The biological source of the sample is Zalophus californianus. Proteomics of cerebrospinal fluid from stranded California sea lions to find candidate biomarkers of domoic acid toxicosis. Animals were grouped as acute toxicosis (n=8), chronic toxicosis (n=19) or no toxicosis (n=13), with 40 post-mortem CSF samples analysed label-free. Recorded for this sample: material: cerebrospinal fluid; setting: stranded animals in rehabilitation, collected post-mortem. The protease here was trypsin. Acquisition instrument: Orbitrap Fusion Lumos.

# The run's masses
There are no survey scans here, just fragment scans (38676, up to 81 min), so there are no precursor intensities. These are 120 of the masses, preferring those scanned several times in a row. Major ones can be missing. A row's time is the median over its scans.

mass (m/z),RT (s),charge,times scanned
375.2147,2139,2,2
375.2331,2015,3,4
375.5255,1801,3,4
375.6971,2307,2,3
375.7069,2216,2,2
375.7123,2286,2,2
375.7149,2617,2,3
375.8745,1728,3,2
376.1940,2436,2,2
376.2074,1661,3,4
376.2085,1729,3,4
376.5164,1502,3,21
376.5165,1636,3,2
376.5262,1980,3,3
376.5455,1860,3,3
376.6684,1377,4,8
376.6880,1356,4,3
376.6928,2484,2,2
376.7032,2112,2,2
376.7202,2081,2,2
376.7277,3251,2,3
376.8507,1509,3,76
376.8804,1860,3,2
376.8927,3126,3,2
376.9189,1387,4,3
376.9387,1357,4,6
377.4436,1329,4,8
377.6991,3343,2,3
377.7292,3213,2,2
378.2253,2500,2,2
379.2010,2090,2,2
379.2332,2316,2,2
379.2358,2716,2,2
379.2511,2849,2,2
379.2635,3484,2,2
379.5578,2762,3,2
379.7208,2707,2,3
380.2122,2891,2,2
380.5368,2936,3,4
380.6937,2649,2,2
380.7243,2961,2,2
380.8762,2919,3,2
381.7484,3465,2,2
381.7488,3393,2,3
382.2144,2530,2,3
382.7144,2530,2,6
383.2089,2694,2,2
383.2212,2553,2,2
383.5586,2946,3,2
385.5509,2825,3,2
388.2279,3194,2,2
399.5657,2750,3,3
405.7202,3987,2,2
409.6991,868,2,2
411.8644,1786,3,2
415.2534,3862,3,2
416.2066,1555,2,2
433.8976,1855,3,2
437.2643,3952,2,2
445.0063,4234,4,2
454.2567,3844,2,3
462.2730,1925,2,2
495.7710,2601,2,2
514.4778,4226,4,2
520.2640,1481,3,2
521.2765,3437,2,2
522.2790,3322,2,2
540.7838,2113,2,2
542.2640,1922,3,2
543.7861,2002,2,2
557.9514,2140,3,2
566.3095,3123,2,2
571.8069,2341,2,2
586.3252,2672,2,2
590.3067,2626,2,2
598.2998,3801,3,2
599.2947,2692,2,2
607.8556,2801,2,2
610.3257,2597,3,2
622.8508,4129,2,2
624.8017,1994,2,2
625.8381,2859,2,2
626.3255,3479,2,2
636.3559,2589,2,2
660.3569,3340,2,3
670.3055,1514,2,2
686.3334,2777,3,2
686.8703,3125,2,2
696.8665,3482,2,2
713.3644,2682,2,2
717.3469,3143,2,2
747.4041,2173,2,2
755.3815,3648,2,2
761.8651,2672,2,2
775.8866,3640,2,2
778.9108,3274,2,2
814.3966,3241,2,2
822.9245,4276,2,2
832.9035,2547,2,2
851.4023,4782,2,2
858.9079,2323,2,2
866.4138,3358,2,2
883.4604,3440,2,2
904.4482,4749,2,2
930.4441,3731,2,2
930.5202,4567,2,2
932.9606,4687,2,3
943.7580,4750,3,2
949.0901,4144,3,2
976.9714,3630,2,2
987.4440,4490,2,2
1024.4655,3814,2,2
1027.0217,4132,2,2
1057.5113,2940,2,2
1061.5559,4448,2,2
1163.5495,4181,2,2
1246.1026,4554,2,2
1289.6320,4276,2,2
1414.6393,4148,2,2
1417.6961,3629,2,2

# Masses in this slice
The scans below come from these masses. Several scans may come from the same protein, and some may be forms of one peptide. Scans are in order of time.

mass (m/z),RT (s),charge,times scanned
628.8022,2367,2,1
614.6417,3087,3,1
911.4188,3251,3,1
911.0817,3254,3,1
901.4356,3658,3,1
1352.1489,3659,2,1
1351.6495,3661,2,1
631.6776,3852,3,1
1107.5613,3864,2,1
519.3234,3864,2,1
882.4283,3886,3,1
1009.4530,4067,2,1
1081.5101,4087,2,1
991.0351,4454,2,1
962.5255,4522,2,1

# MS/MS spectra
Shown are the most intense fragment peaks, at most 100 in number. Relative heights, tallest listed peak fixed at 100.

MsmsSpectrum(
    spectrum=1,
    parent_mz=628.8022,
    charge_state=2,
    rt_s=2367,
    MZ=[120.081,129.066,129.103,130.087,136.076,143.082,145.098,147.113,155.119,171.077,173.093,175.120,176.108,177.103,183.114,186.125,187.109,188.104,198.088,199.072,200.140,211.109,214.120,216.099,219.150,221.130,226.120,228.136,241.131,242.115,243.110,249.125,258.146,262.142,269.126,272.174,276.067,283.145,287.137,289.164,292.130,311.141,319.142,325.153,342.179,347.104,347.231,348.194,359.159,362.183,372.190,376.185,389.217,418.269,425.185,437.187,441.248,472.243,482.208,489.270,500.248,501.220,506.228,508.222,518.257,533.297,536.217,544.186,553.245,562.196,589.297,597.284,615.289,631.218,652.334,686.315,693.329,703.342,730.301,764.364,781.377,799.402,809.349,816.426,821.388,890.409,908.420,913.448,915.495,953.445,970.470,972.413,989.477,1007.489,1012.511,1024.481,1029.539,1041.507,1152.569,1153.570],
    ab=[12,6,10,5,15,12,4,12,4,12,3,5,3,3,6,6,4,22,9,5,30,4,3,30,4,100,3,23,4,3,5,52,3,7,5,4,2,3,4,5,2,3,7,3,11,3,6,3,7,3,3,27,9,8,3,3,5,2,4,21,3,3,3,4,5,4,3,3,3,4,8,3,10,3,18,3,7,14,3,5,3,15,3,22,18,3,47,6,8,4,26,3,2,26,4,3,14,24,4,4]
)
Annotation: y1 +K 147.113, y2 +D 262.142, y3 +N 376.185, y4 +I 489.270, y5 +Y 652.334, y6 +F 799.402, y7 +N 913.448, y8 +G 970.470, y9 +A 1041.507, b2 +NT 216.099, b3 +A 287.137, y1-H2O 129.103, y1-NH3 130.087, y3-NH3 359.159, y4-NH3 472.243, y8-NH3 953.445, y9-NH3 1024.481, b2-H2O 198.088, b2-NH3 199.072, b3-H2O 269.126, a2 188.104, int. AGN 243.110, int. GNF 319.142, int. NFY 425.185, int. GNFY 482.208, int. YIND 506.228, imm(F) 120.081, imm(Y) 136.076
Suggested sequence: NTAGNFYINDK
Match confidence: near certain
Likely interfering peptide: TFVSGAC[Carbamidomethyl]DASIK (2+), giving b2 249.125, y3 347.231, b3 348.194, y4 418.269, y5 533.297, y6 693.329, y7 764.364, y8 821.388, y9 908.420, y10 1007.489

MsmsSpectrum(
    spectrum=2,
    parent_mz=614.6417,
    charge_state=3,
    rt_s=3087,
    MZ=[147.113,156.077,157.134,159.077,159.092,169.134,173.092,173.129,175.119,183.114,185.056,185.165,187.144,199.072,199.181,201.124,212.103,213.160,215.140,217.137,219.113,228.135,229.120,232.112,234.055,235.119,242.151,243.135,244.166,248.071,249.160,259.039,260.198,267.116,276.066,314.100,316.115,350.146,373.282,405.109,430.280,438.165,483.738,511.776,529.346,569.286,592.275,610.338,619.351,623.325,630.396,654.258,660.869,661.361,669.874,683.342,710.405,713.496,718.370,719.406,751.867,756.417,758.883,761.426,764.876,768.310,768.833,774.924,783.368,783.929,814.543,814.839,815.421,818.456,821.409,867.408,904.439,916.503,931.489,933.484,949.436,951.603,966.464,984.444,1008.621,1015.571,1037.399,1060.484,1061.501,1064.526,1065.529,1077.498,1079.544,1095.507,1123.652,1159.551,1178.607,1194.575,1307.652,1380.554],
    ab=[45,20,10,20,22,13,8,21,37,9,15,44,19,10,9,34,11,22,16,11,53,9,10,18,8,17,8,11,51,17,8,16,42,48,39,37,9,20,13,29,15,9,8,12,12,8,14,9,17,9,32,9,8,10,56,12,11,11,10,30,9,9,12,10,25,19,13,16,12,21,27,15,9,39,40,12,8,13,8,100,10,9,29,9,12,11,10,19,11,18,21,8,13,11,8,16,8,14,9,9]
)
Annotation: y1 +K 147.113, y2 +L 260.198, y3 +I 373.282, y3^2 187.144, y6 +IQV 713.496, y7 +T 814.543, y8 +H 951.603, y9 +G 1008.621, y10 +D 1123.652, y11^2 +N 619.351, y12^2 +T 669.874, y13^2 +V 719.406, y14^2 +E 783.929, b2 +DC[Carbamidomethyl] 276.066, b3 +E 405.109, y12-H2O^2 660.869, y12-NH3^2 661.361, y13-H2O^2 710.405, y14-H2O^2 774.924, a2 248.071
Suggested sequence: DC[Carbamidomethyl]EVTNDGHTIQVILK
Match confidence: near certain
Likely interfering peptide: YMDGMTVGVVR (2+), giving y1 175.119, y4 430.280, y5 529.346, y6 630.396, y8 818.456, y9 933.484, y10 1064.526

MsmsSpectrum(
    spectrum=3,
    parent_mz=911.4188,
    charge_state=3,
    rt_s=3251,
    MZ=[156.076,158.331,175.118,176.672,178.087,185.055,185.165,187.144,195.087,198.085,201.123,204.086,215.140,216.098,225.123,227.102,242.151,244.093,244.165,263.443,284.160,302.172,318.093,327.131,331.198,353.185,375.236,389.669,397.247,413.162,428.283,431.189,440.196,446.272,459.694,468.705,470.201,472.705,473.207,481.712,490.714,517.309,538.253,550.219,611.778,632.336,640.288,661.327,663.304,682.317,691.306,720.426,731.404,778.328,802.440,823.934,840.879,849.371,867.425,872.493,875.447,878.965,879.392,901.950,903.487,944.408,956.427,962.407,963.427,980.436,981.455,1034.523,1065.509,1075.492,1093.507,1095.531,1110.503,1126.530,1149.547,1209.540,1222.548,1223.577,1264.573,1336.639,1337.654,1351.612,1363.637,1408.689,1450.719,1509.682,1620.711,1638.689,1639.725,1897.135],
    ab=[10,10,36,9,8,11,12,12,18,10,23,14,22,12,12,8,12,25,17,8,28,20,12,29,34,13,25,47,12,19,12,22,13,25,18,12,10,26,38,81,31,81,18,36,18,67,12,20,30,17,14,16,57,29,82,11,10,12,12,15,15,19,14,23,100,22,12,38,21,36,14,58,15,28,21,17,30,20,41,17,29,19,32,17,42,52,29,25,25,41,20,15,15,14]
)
Annotation: y1 +R 175.118, y3 +SL 375.236, y4 +A 446.272, y5 +A 517.309, y6 +D 632.336, y7 +V 731.404, y8 +A 802.440, y9 +T 903.487, y10 +M 1034.523, y11 +D 1149.547, y12 +D 1264.573, y13 +S 1351.612, y15 +GT 1509.682, b2 +HG 195.087, b4 +MS 413.162, b5 +H 550.219, b6 +I 663.304, b7 +D 778.328, b7^2 389.669, b8^2 +T 440.196, b9 +T 980.436, b9^2 490.714, b10 +I 1093.507, b11 +E 1222.548, b11^2 611.778, b12^2 +G 640.288, y16-H2O 1620.711, b8-H2O^2 431.189, b9-H2O 962.407, b9-H2O^2 481.712, b10-H2O 1075.492, b10-H2O^2 538.253, a10 1065.509, int. TI-CO 187.144, int. SL 201.123, int. TI 215.140, int. SDD 318.093
Suggested sequence: HGMSHIDTTIEGTSDDMTAVDAASLR via the M+1 peak
Match confidence: near certain

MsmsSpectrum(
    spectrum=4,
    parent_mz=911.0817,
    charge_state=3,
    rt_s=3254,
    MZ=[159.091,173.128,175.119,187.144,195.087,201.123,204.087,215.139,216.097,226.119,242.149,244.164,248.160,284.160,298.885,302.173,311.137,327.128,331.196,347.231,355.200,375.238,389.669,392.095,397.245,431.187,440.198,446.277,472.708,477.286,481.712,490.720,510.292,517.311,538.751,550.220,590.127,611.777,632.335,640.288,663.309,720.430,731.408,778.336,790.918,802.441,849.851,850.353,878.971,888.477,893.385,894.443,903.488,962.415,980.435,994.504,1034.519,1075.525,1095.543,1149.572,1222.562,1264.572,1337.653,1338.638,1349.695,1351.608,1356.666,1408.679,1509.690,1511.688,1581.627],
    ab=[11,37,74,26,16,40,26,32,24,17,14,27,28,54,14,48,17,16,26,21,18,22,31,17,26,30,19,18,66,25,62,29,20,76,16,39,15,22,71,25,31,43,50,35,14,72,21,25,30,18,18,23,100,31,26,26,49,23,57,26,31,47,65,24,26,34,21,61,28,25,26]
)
Annotation: y1 +R 175.119, y3 +SL 375.238, y4 +A 446.277, y5 +A 517.311, y6 +D 632.335, y7 +V 731.408, y8 +A 802.441, y9 +T 903.488, y10 +M 1034.519, y11 +D 1149.572, y12 +D 1264.572, y13 +S 1351.608, y15 +GT 1509.690, b2 +HG 195.087, b5 +MSH 550.220, b6 +I 663.309, b7 +D 778.336, b7^2 389.669, b8^2 +T 440.198, b9 +T 980.435, b9^2 490.720, b11 +IE 1222.562, b11^2 611.777, b12^2 +G 640.288, b8-H2O^2 431.187, b9-H2O 962.415, b9-H2O^2 481.712, int. SL-CO 173.128, int. TI-CO 187.144, int. SL 201.123, int. TI 215.139
Suggested sequence: HGMSHIDTTIEGTSDDMTAVDAASLR
Match confidence: near certain

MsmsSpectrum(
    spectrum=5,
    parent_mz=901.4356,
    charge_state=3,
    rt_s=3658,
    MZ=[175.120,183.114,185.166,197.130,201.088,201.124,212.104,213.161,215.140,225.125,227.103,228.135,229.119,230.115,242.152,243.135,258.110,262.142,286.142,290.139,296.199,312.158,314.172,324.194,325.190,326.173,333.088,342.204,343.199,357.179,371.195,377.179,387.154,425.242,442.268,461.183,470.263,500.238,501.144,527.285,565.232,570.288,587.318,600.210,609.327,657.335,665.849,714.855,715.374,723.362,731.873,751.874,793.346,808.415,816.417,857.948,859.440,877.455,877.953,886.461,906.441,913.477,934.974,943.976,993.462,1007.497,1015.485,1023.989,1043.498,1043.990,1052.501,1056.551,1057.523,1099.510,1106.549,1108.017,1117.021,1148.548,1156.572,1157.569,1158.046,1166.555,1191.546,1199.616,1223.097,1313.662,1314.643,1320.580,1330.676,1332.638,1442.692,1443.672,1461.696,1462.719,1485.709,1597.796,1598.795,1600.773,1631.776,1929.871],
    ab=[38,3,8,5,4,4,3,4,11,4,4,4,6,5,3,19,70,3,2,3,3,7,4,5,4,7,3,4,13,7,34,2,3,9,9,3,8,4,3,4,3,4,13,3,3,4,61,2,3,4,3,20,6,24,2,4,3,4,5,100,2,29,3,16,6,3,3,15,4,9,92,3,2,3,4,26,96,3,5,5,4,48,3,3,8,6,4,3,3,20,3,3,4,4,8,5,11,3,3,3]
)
Annotation: y1 +R 175.120, y3 +SD 377.179, y5 +PL 587.318, y6 +Q 715.374, y7 +T 816.417, y8 +P 913.477, y11^2 +NFR 665.849, y12^2 +D 723.362, y13^2 +G 751.874, y14^2 +L 808.415, y15^2 +V 857.948, y16^2 +G 886.461, y17^2 +D 943.976, y18^2 +C[Carbamidomethyl] 1023.989, y19^2 +G 1052.501, y20^2 +E 1117.021, y21^2 +V 1166.555, y22^2 +L 1223.097, b3 +GAE 258.110, b4 +L 371.195, b5 +V 470.263, y5-NH3 570.288, y10-NH3 1199.616, y11-NH3 1313.662, y11-NH3^2 657.335, y12-NH3^2 714.855, y13-NH3 1485.709, y14-NH3 1598.795, y16-H2O^2 877.455, y16-NH3^2 877.953, y17-H2O^2 934.974, y18-NH3^2 1015.485, y19-H2O^2 1043.498, y19-NH3^2 1043.990, y20-H2O^2 1108.017, y21-NH3^2 1158.046, a3 230.115, a4 343.199, a5 442.268, int. LS-H2O 183.114, int. LV-CO 185.166, int. AE 201.088, int. LS 201.124, int. LV 213.161, int. EL-CO 215.140, int. EL-H2O 225.125, int. VE 229.119, int. EL 243.135, int. VEG 286.142, int. AEL 314.172, int. ELV-H2O 324.194, int. GC[Carbamidomethyl]D 333.088, int. ELV 342.204
Suggested sequence: GAELVEGC[Carbamidomethyl]DGVLGDNFRPTQPLSDR
Match confidence: near certain

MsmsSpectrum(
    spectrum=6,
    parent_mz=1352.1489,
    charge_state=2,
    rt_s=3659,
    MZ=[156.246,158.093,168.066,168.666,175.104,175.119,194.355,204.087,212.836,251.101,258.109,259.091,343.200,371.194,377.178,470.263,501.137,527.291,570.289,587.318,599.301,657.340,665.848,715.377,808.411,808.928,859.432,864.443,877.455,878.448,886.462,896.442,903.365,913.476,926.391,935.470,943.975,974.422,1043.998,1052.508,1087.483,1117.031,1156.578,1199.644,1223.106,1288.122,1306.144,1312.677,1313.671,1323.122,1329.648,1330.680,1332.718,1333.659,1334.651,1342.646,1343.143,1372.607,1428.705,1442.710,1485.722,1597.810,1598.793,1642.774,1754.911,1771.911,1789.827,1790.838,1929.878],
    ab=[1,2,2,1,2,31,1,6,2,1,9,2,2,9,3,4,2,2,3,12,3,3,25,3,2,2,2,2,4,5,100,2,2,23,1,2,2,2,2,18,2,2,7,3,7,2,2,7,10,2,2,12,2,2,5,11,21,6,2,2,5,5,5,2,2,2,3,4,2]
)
Annotation: y1 +R 175.119, y3 +SD 377.178, y5 +PL 587.318, y6 +Q 715.377, y8 +PT 913.476, y11 +NFR 1330.680, y14^2 +LGD 808.411, y16 +GV 1771.911, y16^2 886.462, y17^2 +D 943.975, y19^2 +GC[Carbamidomethyl] 1052.508, y20^2 +E 1117.031, y22^2 +LV 1223.106, y24^2 +AE 1323.122, b3 +GAE 258.109, b4 +L 371.194, b5 +V 470.263, b6 +E 599.301, b11 1087.483, b14 +LGD 1372.607, b17 +NFR 1789.827, y1-NH3 158.093, y5-NH3 570.289, y8-NH3 896.442, y11-H2O 1312.677, y11-NH3 1313.671, y12-NH3 1428.705, y13-NH3 1485.722, y14-H2O 1597.810, y14-NH3 1598.793, y16-NH3 1754.911, y16-H2O^2 877.455, y17-NH3^2 935.470, y19-NH3^2 1043.998, a4 343.200, precursor-H2O^2 1342.646, precursor-NH3^2 1343.143, b17+i 1790.838
Suggested sequence: GAELVEGC[Carbamidomethyl]DGVLGDNFRPTQPLSDR via the M+1 peak
Match confidence: near certain

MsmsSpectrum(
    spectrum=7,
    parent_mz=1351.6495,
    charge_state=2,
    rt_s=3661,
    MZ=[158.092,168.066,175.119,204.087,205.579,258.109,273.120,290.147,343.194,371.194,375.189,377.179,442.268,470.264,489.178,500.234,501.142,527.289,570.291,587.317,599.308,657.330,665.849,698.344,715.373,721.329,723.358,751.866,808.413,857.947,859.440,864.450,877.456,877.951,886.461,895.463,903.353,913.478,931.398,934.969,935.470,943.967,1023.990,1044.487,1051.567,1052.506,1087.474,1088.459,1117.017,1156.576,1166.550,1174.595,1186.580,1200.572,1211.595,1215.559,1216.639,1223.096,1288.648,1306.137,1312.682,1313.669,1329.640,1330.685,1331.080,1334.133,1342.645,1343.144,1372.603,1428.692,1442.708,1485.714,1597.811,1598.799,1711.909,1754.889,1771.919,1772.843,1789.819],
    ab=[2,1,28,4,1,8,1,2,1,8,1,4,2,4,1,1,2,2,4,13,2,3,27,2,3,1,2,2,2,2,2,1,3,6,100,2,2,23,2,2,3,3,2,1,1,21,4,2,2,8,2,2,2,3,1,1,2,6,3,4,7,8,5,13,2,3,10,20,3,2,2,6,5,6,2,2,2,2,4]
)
The same neutral mass as scan 5, in a different charge state and at about the same time. Recurring here: scan 5's y15^2, y16^2, y17^2, y18^2, y19^2, y20^2, y21^2 and y22^2.
Annotation: y1 +R 175.119, y2 +D 290.147, y3 +S 377.179, y5 +PL 587.317, y6 +Q 715.373, y8 +PT 913.478, y10 +FR 1216.639, y11 +N 1330.685, y12^2 +D 723.358, y13^2 +G 751.866, y14^2 +L 808.413, y15^2 +V 857.947, y16 +G 1771.919, y16^2 886.461, y17^2 +D 943.967, y18^2 +C[Carbamidomethyl] 1023.990, y19^2 +G 1052.506, y20^2 +E 1117.017, y21^2 +V 1166.550, y22^2 +L 1223.096, b3 +GAE 258.109, b4 +L 371.194, b5 +V 470.264, b6 +E 599.308, b9 +GC[Carbamidomethyl]D 931.398, b11 +GV 1087.474, b12 +L 1200.572, b14 +GD 1372.603, b17 +NFR 1789.819, y1-NH3 158.092, y2-NH3 273.120, y5-NH3 570.291, y6-NH3 698.344, y8-H2O 895.463, y9-H2O 1051.567, y11-H2O 1312.682, y11-NH3 1313.669, y12-NH3 1428.692, y13-NH3 1485.714, y14-H2O 1597.811, y14-NH3 1598.799, y16-NH3 1754.889, y16-H2O^2 877.456, y16-NH3^2 877.951, y17-H2O^2 934.969, y17-NH3^2 935.470, a5 442.268, precursor-H2O^2 1342.645, precursor-NH3^2 1343.144
Suggested sequence: GAELVEGC[Carbamidomethyl]DGVLGDNFRPTQPLSDR
Match confidence: near certain

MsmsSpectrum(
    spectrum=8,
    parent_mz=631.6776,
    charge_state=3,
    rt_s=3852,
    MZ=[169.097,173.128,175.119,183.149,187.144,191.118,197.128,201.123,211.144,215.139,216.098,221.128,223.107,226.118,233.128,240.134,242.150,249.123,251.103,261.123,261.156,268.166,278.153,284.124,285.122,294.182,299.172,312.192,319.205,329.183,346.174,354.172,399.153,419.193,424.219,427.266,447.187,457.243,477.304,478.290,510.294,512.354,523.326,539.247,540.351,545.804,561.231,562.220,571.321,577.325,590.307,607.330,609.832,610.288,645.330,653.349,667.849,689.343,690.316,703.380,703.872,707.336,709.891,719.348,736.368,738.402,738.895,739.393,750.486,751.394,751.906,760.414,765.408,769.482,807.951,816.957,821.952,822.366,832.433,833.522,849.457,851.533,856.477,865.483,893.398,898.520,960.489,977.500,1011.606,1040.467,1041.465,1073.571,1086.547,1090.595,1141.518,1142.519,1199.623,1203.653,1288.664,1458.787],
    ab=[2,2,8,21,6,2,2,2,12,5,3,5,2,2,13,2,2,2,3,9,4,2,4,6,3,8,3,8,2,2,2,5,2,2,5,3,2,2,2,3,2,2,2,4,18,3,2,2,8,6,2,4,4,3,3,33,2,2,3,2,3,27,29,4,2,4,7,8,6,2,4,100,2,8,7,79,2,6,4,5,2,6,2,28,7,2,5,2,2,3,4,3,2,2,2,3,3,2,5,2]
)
Annotation: y1 +R 175.119, y3 +FR 478.290, y4 +E 607.330, y5 +E 736.368, y6 +I 849.457, y8 +LQ 1090.595, y8^2 545.804, y9^2 +Q 609.832, y10^2 +S 653.349, y11^2 +I 709.891, y12^2 +T 760.414, y13^2 +L 816.957, y14^2 +P 865.483, y14^3 577.325, b2 +YP 261.123, y4-NH3 590.307, y5-NH3 719.348, y6-NH3 832.433, y7-NH3 960.489, y8-NH3 1073.571, y10-NH3 1288.664, y12-NH3^2 751.906, y13-H2O^2 807.951, y14-H2O^2 856.477, b4-H2O 457.243, a2 233.128, int. IS-CO 173.128, int. PL-CO 183.149, int. LT-CO 187.144, int. LT-H2O 197.128, int. IS 201.123, int. PL 211.144, int. LT 215.139, int. SQ 216.098, int. QL 242.150, int. PLT-H2O 294.182, int. PLT 312.192, int. ISQ 329.183
Suggested sequence: YPLTISQLQIEEFRR
Match confidence: very likely
Likely interfering peptide: KQGLLPLTFADPADYNK (3+), giving y2 261.156, y3 424.219, b4 427.266, y4 539.247, b5 540.351, y6 707.336, b7 750.486, y7 822.366, b8 851.533, y8 893.398, y9 1040.467, y10 1141.518

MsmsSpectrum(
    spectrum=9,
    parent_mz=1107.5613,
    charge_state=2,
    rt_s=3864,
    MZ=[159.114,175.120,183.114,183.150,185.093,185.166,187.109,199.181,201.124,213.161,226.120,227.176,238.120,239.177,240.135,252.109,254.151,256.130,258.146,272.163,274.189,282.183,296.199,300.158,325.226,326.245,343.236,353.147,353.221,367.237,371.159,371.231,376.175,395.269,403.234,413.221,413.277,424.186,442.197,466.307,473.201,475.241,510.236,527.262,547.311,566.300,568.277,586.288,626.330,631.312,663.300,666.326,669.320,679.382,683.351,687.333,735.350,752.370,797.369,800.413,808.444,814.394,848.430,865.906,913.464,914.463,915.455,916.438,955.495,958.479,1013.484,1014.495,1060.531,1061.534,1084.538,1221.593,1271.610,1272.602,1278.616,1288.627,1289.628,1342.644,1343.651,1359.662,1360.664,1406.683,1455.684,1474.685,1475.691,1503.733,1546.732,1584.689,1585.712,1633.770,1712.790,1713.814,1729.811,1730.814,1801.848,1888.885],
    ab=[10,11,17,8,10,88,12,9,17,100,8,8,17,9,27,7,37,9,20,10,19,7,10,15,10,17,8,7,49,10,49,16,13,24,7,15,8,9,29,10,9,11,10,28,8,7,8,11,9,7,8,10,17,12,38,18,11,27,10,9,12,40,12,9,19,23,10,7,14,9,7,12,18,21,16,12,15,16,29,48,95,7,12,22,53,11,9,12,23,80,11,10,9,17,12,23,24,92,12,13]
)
Annotation: y1 +R 175.120, y2 +V 274.189, y3 +E 403.234, y4 +Y 566.300, y5 +L 679.382, y7 +FE 955.495, y8 +E 1084.538, y9 +H 1221.593, y10 +G 1278.616, y11 +Q 1406.683, y12 +P 1503.733, y12^2 752.370, y16^2 914.463, b2 +SV 187.109, y14-H2O^2 848.430, b3-H2O 282.183, a2 159.114
Suggested sequence: SVLSGGPLPQGHEFELYEVR
Match confidence: very likely

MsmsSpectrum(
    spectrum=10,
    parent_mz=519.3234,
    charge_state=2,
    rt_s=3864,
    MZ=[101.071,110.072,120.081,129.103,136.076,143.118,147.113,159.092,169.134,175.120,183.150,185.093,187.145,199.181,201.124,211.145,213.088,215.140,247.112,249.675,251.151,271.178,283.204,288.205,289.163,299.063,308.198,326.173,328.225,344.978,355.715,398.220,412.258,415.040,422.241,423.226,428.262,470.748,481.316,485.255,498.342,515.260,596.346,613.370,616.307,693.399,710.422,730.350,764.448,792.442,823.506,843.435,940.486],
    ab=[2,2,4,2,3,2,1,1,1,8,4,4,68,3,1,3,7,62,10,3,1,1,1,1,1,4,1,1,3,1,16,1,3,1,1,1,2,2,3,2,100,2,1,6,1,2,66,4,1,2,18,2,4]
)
Annotation: y1 +R 175.120, y2 +L 288.205, y4 +PL 498.342, y4^2 249.675, y5 +D 613.370, y6 +P 710.422, y6^2 355.715, y7 +L 823.506, y7^2 412.258, b2 +TL 215.140, b3 +L 328.225, y2-NH3 271.178, y4-NH3 481.316, y5-NH3 596.346, y6-NH3 693.399, a2 187.145, int. LP-CO 183.150, int. PD-CO 185.093, int. LP 211.145, int. PD 213.088, int. LPD 326.173, int. LPDP 423.226
Suggested sequence: TLLPDPLLR
Match confidence: near certain

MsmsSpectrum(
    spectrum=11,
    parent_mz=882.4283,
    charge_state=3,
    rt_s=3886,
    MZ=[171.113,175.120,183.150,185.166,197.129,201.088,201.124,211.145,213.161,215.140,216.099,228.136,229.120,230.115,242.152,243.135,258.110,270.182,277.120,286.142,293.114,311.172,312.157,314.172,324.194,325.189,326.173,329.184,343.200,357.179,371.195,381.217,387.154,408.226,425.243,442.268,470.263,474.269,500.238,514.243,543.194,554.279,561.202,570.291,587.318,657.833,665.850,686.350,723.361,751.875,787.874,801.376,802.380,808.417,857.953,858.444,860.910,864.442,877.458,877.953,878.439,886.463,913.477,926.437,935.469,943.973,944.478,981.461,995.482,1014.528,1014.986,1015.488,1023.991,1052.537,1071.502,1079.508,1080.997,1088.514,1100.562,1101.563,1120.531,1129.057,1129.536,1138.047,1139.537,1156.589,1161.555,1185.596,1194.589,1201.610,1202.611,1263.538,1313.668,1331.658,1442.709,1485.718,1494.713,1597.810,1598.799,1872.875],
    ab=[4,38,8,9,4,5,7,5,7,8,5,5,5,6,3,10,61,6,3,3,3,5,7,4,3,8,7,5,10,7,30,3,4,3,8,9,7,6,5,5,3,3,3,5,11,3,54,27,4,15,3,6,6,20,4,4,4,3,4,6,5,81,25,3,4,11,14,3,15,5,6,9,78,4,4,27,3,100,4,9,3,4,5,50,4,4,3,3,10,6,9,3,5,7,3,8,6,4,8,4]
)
Against scan 7, this peptide measures about 57.02 Da lighter. Recurring here: that scan's y5, y8, y12^2, y13^2, y14^2, y15^2, y16^2 and y17^2. Shifted by that mass, divided by the ion's charge: that scan's y18^2 to 995.482, y19^2 to 1023.991, y20^2 to 1088.514, y21^2 to 1138.047, y22^2 to 1194.589.
Annotation: y1 +R 175.120, y5 587.318, y8 +PTQ 913.477, y11^2 +NFR 665.850, y12^2 +D 723.361, y13^2 +G 751.875, y14^2 +L 808.417, y15^2 +V 857.953, y16^2 +G 886.463, y17^2 +D 943.973, y18^2 +C 995.482, y19^2 +G 1023.991, y20^2 +E 1088.514, y21^2 +V 1138.047, y22^2 +L 1194.589, b3 +GAE 258.110, b4 +L 371.195, b5 +V 470.263, y5-NH3 570.291, y11-NH3 1313.668, y13-NH3 1485.718, y14-H2O 1597.810, y14-NH3 1598.799, y16-H2O^2 877.458, y16-NH3^2 877.953, y17-NH3^2 935.469, y19-H2O^2 1014.986, y20-H2O^2 1079.508, y21-NH3^2 1129.536, y22-H2O^2 1185.596, a3 230.115, a4 343.200, a5 442.268, int. LG 171.113, int. PL-CO 183.150, int. LV-CO 185.166, int. AE 201.088, int. LS 201.124, int. PL 211.145, int. LV 213.161, int. EL-CO 215.140, int. VE 229.120, int. EL 243.135, int. GVL 270.182, int. VEG 286.142, int. AEL 314.172, y17^2+i 944.478, y19-H2O^2+i 1015.488
Suggested sequence: GAELVEGCDGVLGDNFRPTQPLSDR
Match confidence: near certain

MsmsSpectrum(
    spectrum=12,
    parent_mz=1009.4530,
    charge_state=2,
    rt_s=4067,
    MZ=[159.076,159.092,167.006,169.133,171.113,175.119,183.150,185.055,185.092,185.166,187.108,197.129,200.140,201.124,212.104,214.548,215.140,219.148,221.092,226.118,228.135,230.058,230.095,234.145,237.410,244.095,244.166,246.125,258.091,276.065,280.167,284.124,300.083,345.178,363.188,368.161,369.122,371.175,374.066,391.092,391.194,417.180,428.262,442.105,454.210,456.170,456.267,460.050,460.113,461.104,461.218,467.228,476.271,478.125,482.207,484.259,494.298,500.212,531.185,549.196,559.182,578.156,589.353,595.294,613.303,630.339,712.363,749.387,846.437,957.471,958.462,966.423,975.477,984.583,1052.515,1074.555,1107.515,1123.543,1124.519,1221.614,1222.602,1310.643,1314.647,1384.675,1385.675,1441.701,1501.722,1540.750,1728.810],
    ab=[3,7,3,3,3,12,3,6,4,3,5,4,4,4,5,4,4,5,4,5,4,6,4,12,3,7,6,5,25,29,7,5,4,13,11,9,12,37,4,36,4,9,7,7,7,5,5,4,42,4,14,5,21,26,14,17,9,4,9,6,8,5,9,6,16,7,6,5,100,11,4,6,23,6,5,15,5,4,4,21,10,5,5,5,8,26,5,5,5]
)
Annotation: y2 +SK 234.145, y3 +E 363.188, y4 +I 476.271, y5 +I 589.353, y6 +C[Carbamidomethyl] 749.387, y7 +P 846.437, y8 +E 975.477, y9 +V 1074.555, y10 +F 1221.614, y11 +Y 1384.675, y12 +G 1441.701, b2 +C[Carbamidomethyl]D 276.065, b3 +D 391.092, b4 +S 478.125, y3-H2O 345.178, y8-H2O 957.471, y8-NH3 958.462, b4-H2O 460.113, b5-H2O 559.182, int. SV 187.108, int. GY 221.092, int. PC[Carbamidomethyl]-CO 230.095, int. PC[Carbamidomethyl] 258.091, int. GYF 368.161, int. PC[Carbamidomethyl]I 371.175, int. VGYF 467.228, int. PC[Carbamidomethyl]II 484.259, int. PC[Carbamidomethyl]IIE 613.303, y11+i 1385.675
Suggested sequence: C[Carbamidomethyl]DDSVGYFVEPC[Carbamidomethyl]IIESK
Match confidence: near certain

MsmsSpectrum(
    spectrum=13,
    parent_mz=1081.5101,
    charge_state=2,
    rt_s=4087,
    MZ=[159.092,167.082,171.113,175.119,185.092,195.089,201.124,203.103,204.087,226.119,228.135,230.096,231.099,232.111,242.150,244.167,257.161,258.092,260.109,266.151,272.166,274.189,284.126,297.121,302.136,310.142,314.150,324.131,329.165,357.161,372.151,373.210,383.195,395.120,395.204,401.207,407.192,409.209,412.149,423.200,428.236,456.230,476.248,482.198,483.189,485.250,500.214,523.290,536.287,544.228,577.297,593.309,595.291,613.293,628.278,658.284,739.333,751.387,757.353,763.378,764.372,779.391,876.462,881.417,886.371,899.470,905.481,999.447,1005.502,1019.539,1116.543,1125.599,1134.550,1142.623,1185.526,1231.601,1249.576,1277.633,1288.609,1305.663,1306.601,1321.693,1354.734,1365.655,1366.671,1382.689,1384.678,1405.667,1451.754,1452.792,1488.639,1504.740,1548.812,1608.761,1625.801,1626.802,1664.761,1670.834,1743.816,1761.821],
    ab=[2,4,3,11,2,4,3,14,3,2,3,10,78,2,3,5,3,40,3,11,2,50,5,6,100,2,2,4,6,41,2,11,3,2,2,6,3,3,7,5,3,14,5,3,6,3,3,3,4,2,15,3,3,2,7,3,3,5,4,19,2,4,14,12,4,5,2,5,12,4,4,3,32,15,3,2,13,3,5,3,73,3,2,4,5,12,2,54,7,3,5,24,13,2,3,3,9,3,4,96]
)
Annotation: y1 +R 175.119, y2 +V 274.189, y4 +SD 476.248, y5 +T 577.297, y6 +W 763.378, y7 +L 876.462, y8 +E 1005.502, y9 +E 1134.550, y10 +D 1249.576, y11 +G 1306.601, y12 +V 1405.667, y13 +V 1504.740, y14 +C[Carbamidomethyl] 1664.761, y15 +P 1761.821, y15^2 881.417, b2 +TE 231.099, b3 +A 302.136, b4 +V 401.207, b6 +PC[Carbamidomethyl] 658.284, b7 +V 757.353, y2-NH3 257.161, y9-H2O 1116.543, y15-H2O 1743.816, b3-H2O 284.126, b4-H2O 383.195, a2 203.103, a4 373.210, int. AV 171.113, int. PC[Carbamidomethyl]-CO 230.096, int. C[Carbamidomethyl]V-CO 232.111, int. PC[Carbamidomethyl] 258.092, int. C[Carbamidomethyl]V 260.109, int. VPC[Carbamidomethyl] 357.161, int. VPC[Carbamidomethyl]V 456.230, int. PC[Carbamidomethyl]VVGD 628.278, imm(W) 159.092
Suggested sequence: TEAVPC[Carbamidomethyl]VVGDEELWTSDVR
Match confidence: near certain

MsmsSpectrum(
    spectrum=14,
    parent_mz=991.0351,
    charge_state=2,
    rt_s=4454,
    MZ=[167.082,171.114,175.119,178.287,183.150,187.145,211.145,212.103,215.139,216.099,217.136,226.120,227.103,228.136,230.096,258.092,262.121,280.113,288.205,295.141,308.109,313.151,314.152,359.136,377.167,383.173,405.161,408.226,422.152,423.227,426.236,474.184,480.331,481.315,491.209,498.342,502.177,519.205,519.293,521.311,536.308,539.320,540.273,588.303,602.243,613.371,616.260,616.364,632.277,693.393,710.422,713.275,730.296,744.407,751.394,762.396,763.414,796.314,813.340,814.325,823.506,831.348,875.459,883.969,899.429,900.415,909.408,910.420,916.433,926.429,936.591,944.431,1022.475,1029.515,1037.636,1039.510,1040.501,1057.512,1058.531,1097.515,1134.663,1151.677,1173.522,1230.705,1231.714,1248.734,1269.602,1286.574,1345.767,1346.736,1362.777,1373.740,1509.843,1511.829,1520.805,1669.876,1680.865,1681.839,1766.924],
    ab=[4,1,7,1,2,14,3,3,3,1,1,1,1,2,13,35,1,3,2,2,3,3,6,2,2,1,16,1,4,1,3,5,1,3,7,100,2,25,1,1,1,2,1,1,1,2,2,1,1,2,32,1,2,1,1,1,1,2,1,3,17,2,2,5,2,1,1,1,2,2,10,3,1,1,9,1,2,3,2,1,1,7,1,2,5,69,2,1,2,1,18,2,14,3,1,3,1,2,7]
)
Against scan 10, the neutral mass is about 943.42 Da heavier. The peaks in common include scan 10's b2, y1, y2, y4, y5, y6 and y7. Shifted by that mass, divided by the ion's charge: that scan's y7^2 to 883.969 (y15^2 here).
Annotation: y1 +R 175.119, y2 +L 288.205, y4 +PL 498.342, y5 +D 613.371, y6 +P 710.422, y7 +L 823.506, y8 +L 936.591, y9 +T 1037.636, y10 +N 1151.677, y11 +P 1248.734, y12 +N 1362.777, y13 +F 1509.843, y14 +C[Carbamidomethyl] 1669.876, y15 +P 1766.924, y15^2 883.969, b2 +TI 215.139, b8 944.431, y4-H2O 480.331, y4-NH3 481.315, y6-NH3 693.393, y10-NH3 1134.663, y11-NH3 1231.714, y11-NH3^2 616.364, y15-NH3^2 875.459, b8-H2O 926.429, a2 187.145, a8 916.433, int. IP-CO 183.150, int. IP 211.145, int. NP 212.103, int. NT 216.099, int. PC[Carbamidomethyl]-CO 230.096, int. PC[Carbamidomethyl] 258.092, int. FN 262.121, int. C[Carbamidomethyl]F-CO 280.113, int. PNT-H2O 295.141, int. C[Carbamidomethyl]F 308.109, int. PNT 313.151, int. PC[Carbamidomethyl]F 405.161, int. C[Carbamidomethyl]FN 422.152, int. LPDP 423.227, int. PNTL 426.236, int. PC[Carbamidomethyl]FN 519.205, int. PDPLL 536.308, int. PNTLL 539.320, int. PC[Carbamidomethyl]FNP 616.260, int. PC[Carbamidomethyl]FNPN 730.296
Suggested sequence: TIPC[Carbamidomethyl]FNPNTLLPDPLLR
Match confidence: near certain

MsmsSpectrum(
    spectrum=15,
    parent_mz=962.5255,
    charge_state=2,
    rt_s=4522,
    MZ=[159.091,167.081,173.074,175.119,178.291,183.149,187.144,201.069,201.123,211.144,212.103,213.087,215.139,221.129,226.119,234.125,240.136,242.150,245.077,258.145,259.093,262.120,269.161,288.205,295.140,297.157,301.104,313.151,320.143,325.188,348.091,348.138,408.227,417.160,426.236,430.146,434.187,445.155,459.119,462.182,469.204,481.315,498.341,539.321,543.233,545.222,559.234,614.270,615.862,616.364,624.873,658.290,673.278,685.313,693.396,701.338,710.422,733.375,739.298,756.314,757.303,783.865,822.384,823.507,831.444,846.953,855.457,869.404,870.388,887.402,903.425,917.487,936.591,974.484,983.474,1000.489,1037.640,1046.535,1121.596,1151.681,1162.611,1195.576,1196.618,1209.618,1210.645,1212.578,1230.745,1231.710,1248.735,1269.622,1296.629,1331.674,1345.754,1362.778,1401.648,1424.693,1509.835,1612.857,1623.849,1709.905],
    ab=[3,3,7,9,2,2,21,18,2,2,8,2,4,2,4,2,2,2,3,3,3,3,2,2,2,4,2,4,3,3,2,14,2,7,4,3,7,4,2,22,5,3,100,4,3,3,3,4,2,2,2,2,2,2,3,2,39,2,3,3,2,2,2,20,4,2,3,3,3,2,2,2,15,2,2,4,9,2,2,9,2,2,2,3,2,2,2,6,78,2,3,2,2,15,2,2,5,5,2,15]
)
Compared with scan 14, this peptide measures about 57.02 Da lighter. Recurring here: scan 14's y6, y7, y8, y9, y10, y11, y12 and y13. Moved by the same mass, divided by the ion's charge: that scan's b8 to 887.402, y14 to 1612.857, y15 to 1709.905, y15^2 to 855.457.
Annotation: y1 +R 175.119, y2 +L 288.205, y4 +PL 498.341, y6 +PD 710.422, y7 +L 823.507, y8 +L 936.591, y9 +T 1037.640, y10 +N 1151.681, y11 +P 1248.735, y11^2 624.873, y12 +N 1362.778, y13 +F 1509.835, y14 +C 1612.857, y15 +P 1709.905, y15^2 855.457, b2 +TI 215.139, b8 887.402, y4-NH3 481.315, y6-NH3 693.396, y11-NH3 1231.710, y11-H2O^2 615.862, y11-NH3^2 616.364, y12-NH3 1345.754, y15-NH3^2 846.953, b8-H2O 869.404, b8-NH3 870.388, b11-H2O 1196.618, a2 187.144, int. PC-CO 173.074, int. IP-CO 183.149, int. PC 201.069, int. IP 211.144, int. NP 212.103, int. PD 213.087, int. FN-CO 234.125, int. FN 262.120, int. PNT-H2O 295.140, int. PNT 313.151, int. PCF 348.138, int. PNTL 426.236, int. PCFN 462.182, int. PNTLL 539.321, int. PCFNP 559.234, int. PCFNPN 673.278
Suggested sequence: TIPCFNPNTLLPDPLLR
Match confidence: near certain

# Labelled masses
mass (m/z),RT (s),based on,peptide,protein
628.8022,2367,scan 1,NTAGNFYINDK,ALDH4A1
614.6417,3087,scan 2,DC[Carbamidomethyl]EVTNDGHTIQVILK,CA8
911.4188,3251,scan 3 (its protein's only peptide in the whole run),HGMSHIDTTIEGTSDDMTAVDAASLR via the M+1 peak,MFF (rests on one peptide)
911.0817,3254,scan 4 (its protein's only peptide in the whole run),HGMSHIDTTIEGTSDDMTAVDAASLR,MFF (rests on one peptide)
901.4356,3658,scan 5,GAELVEGC[Carbamidomethyl]DGVLGDNFRPTQPLSDR,CA8
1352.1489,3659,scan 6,GAELVEGC[Carbamidomethyl]DGVLGDNFRPTQPLSDR via the M+1 peak,CA8
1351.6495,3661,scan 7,GAELVEGC[Carbamidomethyl]DGVLGDNFRPTQPLSDR,CA8
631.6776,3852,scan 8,YPLTISQLQIEEFRR,CA8
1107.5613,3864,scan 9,SVLSGGPLPQGHEFELYEVR,CA8
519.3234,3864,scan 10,TLLPDPLLR,CA8
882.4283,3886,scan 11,GAELVEGCDGVLGDNFRPTQPLSDR,CA8
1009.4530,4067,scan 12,C[Carbamidomethyl]DDSVGYFVEPC[Carbamidomethyl]IIESK,ALDH4A1
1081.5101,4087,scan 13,TEAVPC[Carbamidomethyl]VVGDEELWTSDVR,ALDH4A1
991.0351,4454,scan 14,TIPC[Carbamidomethyl]FNPNTLLPDPLLR,CA8
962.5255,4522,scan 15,TIPCFNPNTLLPDPLLR,CA8

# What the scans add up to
- Scans 1, 12 and 13: 3 peptides of Multifunctional fusion protein (ALDH4A1, A0A6J2AYF2). These scans cover residues 61-79, 421-437 and 499-509 of its 563 residues.
- Scans 2, 5, 6, 7, 8, 9, 10, 11, 14 and 15: 6 peptides of Carbonic anhydrase-related protein (CA8, A0A6J2F1F2). These scans cover residues 79-94, 97-116, 197-213, 238-252 and 259-283 of its 290 residues.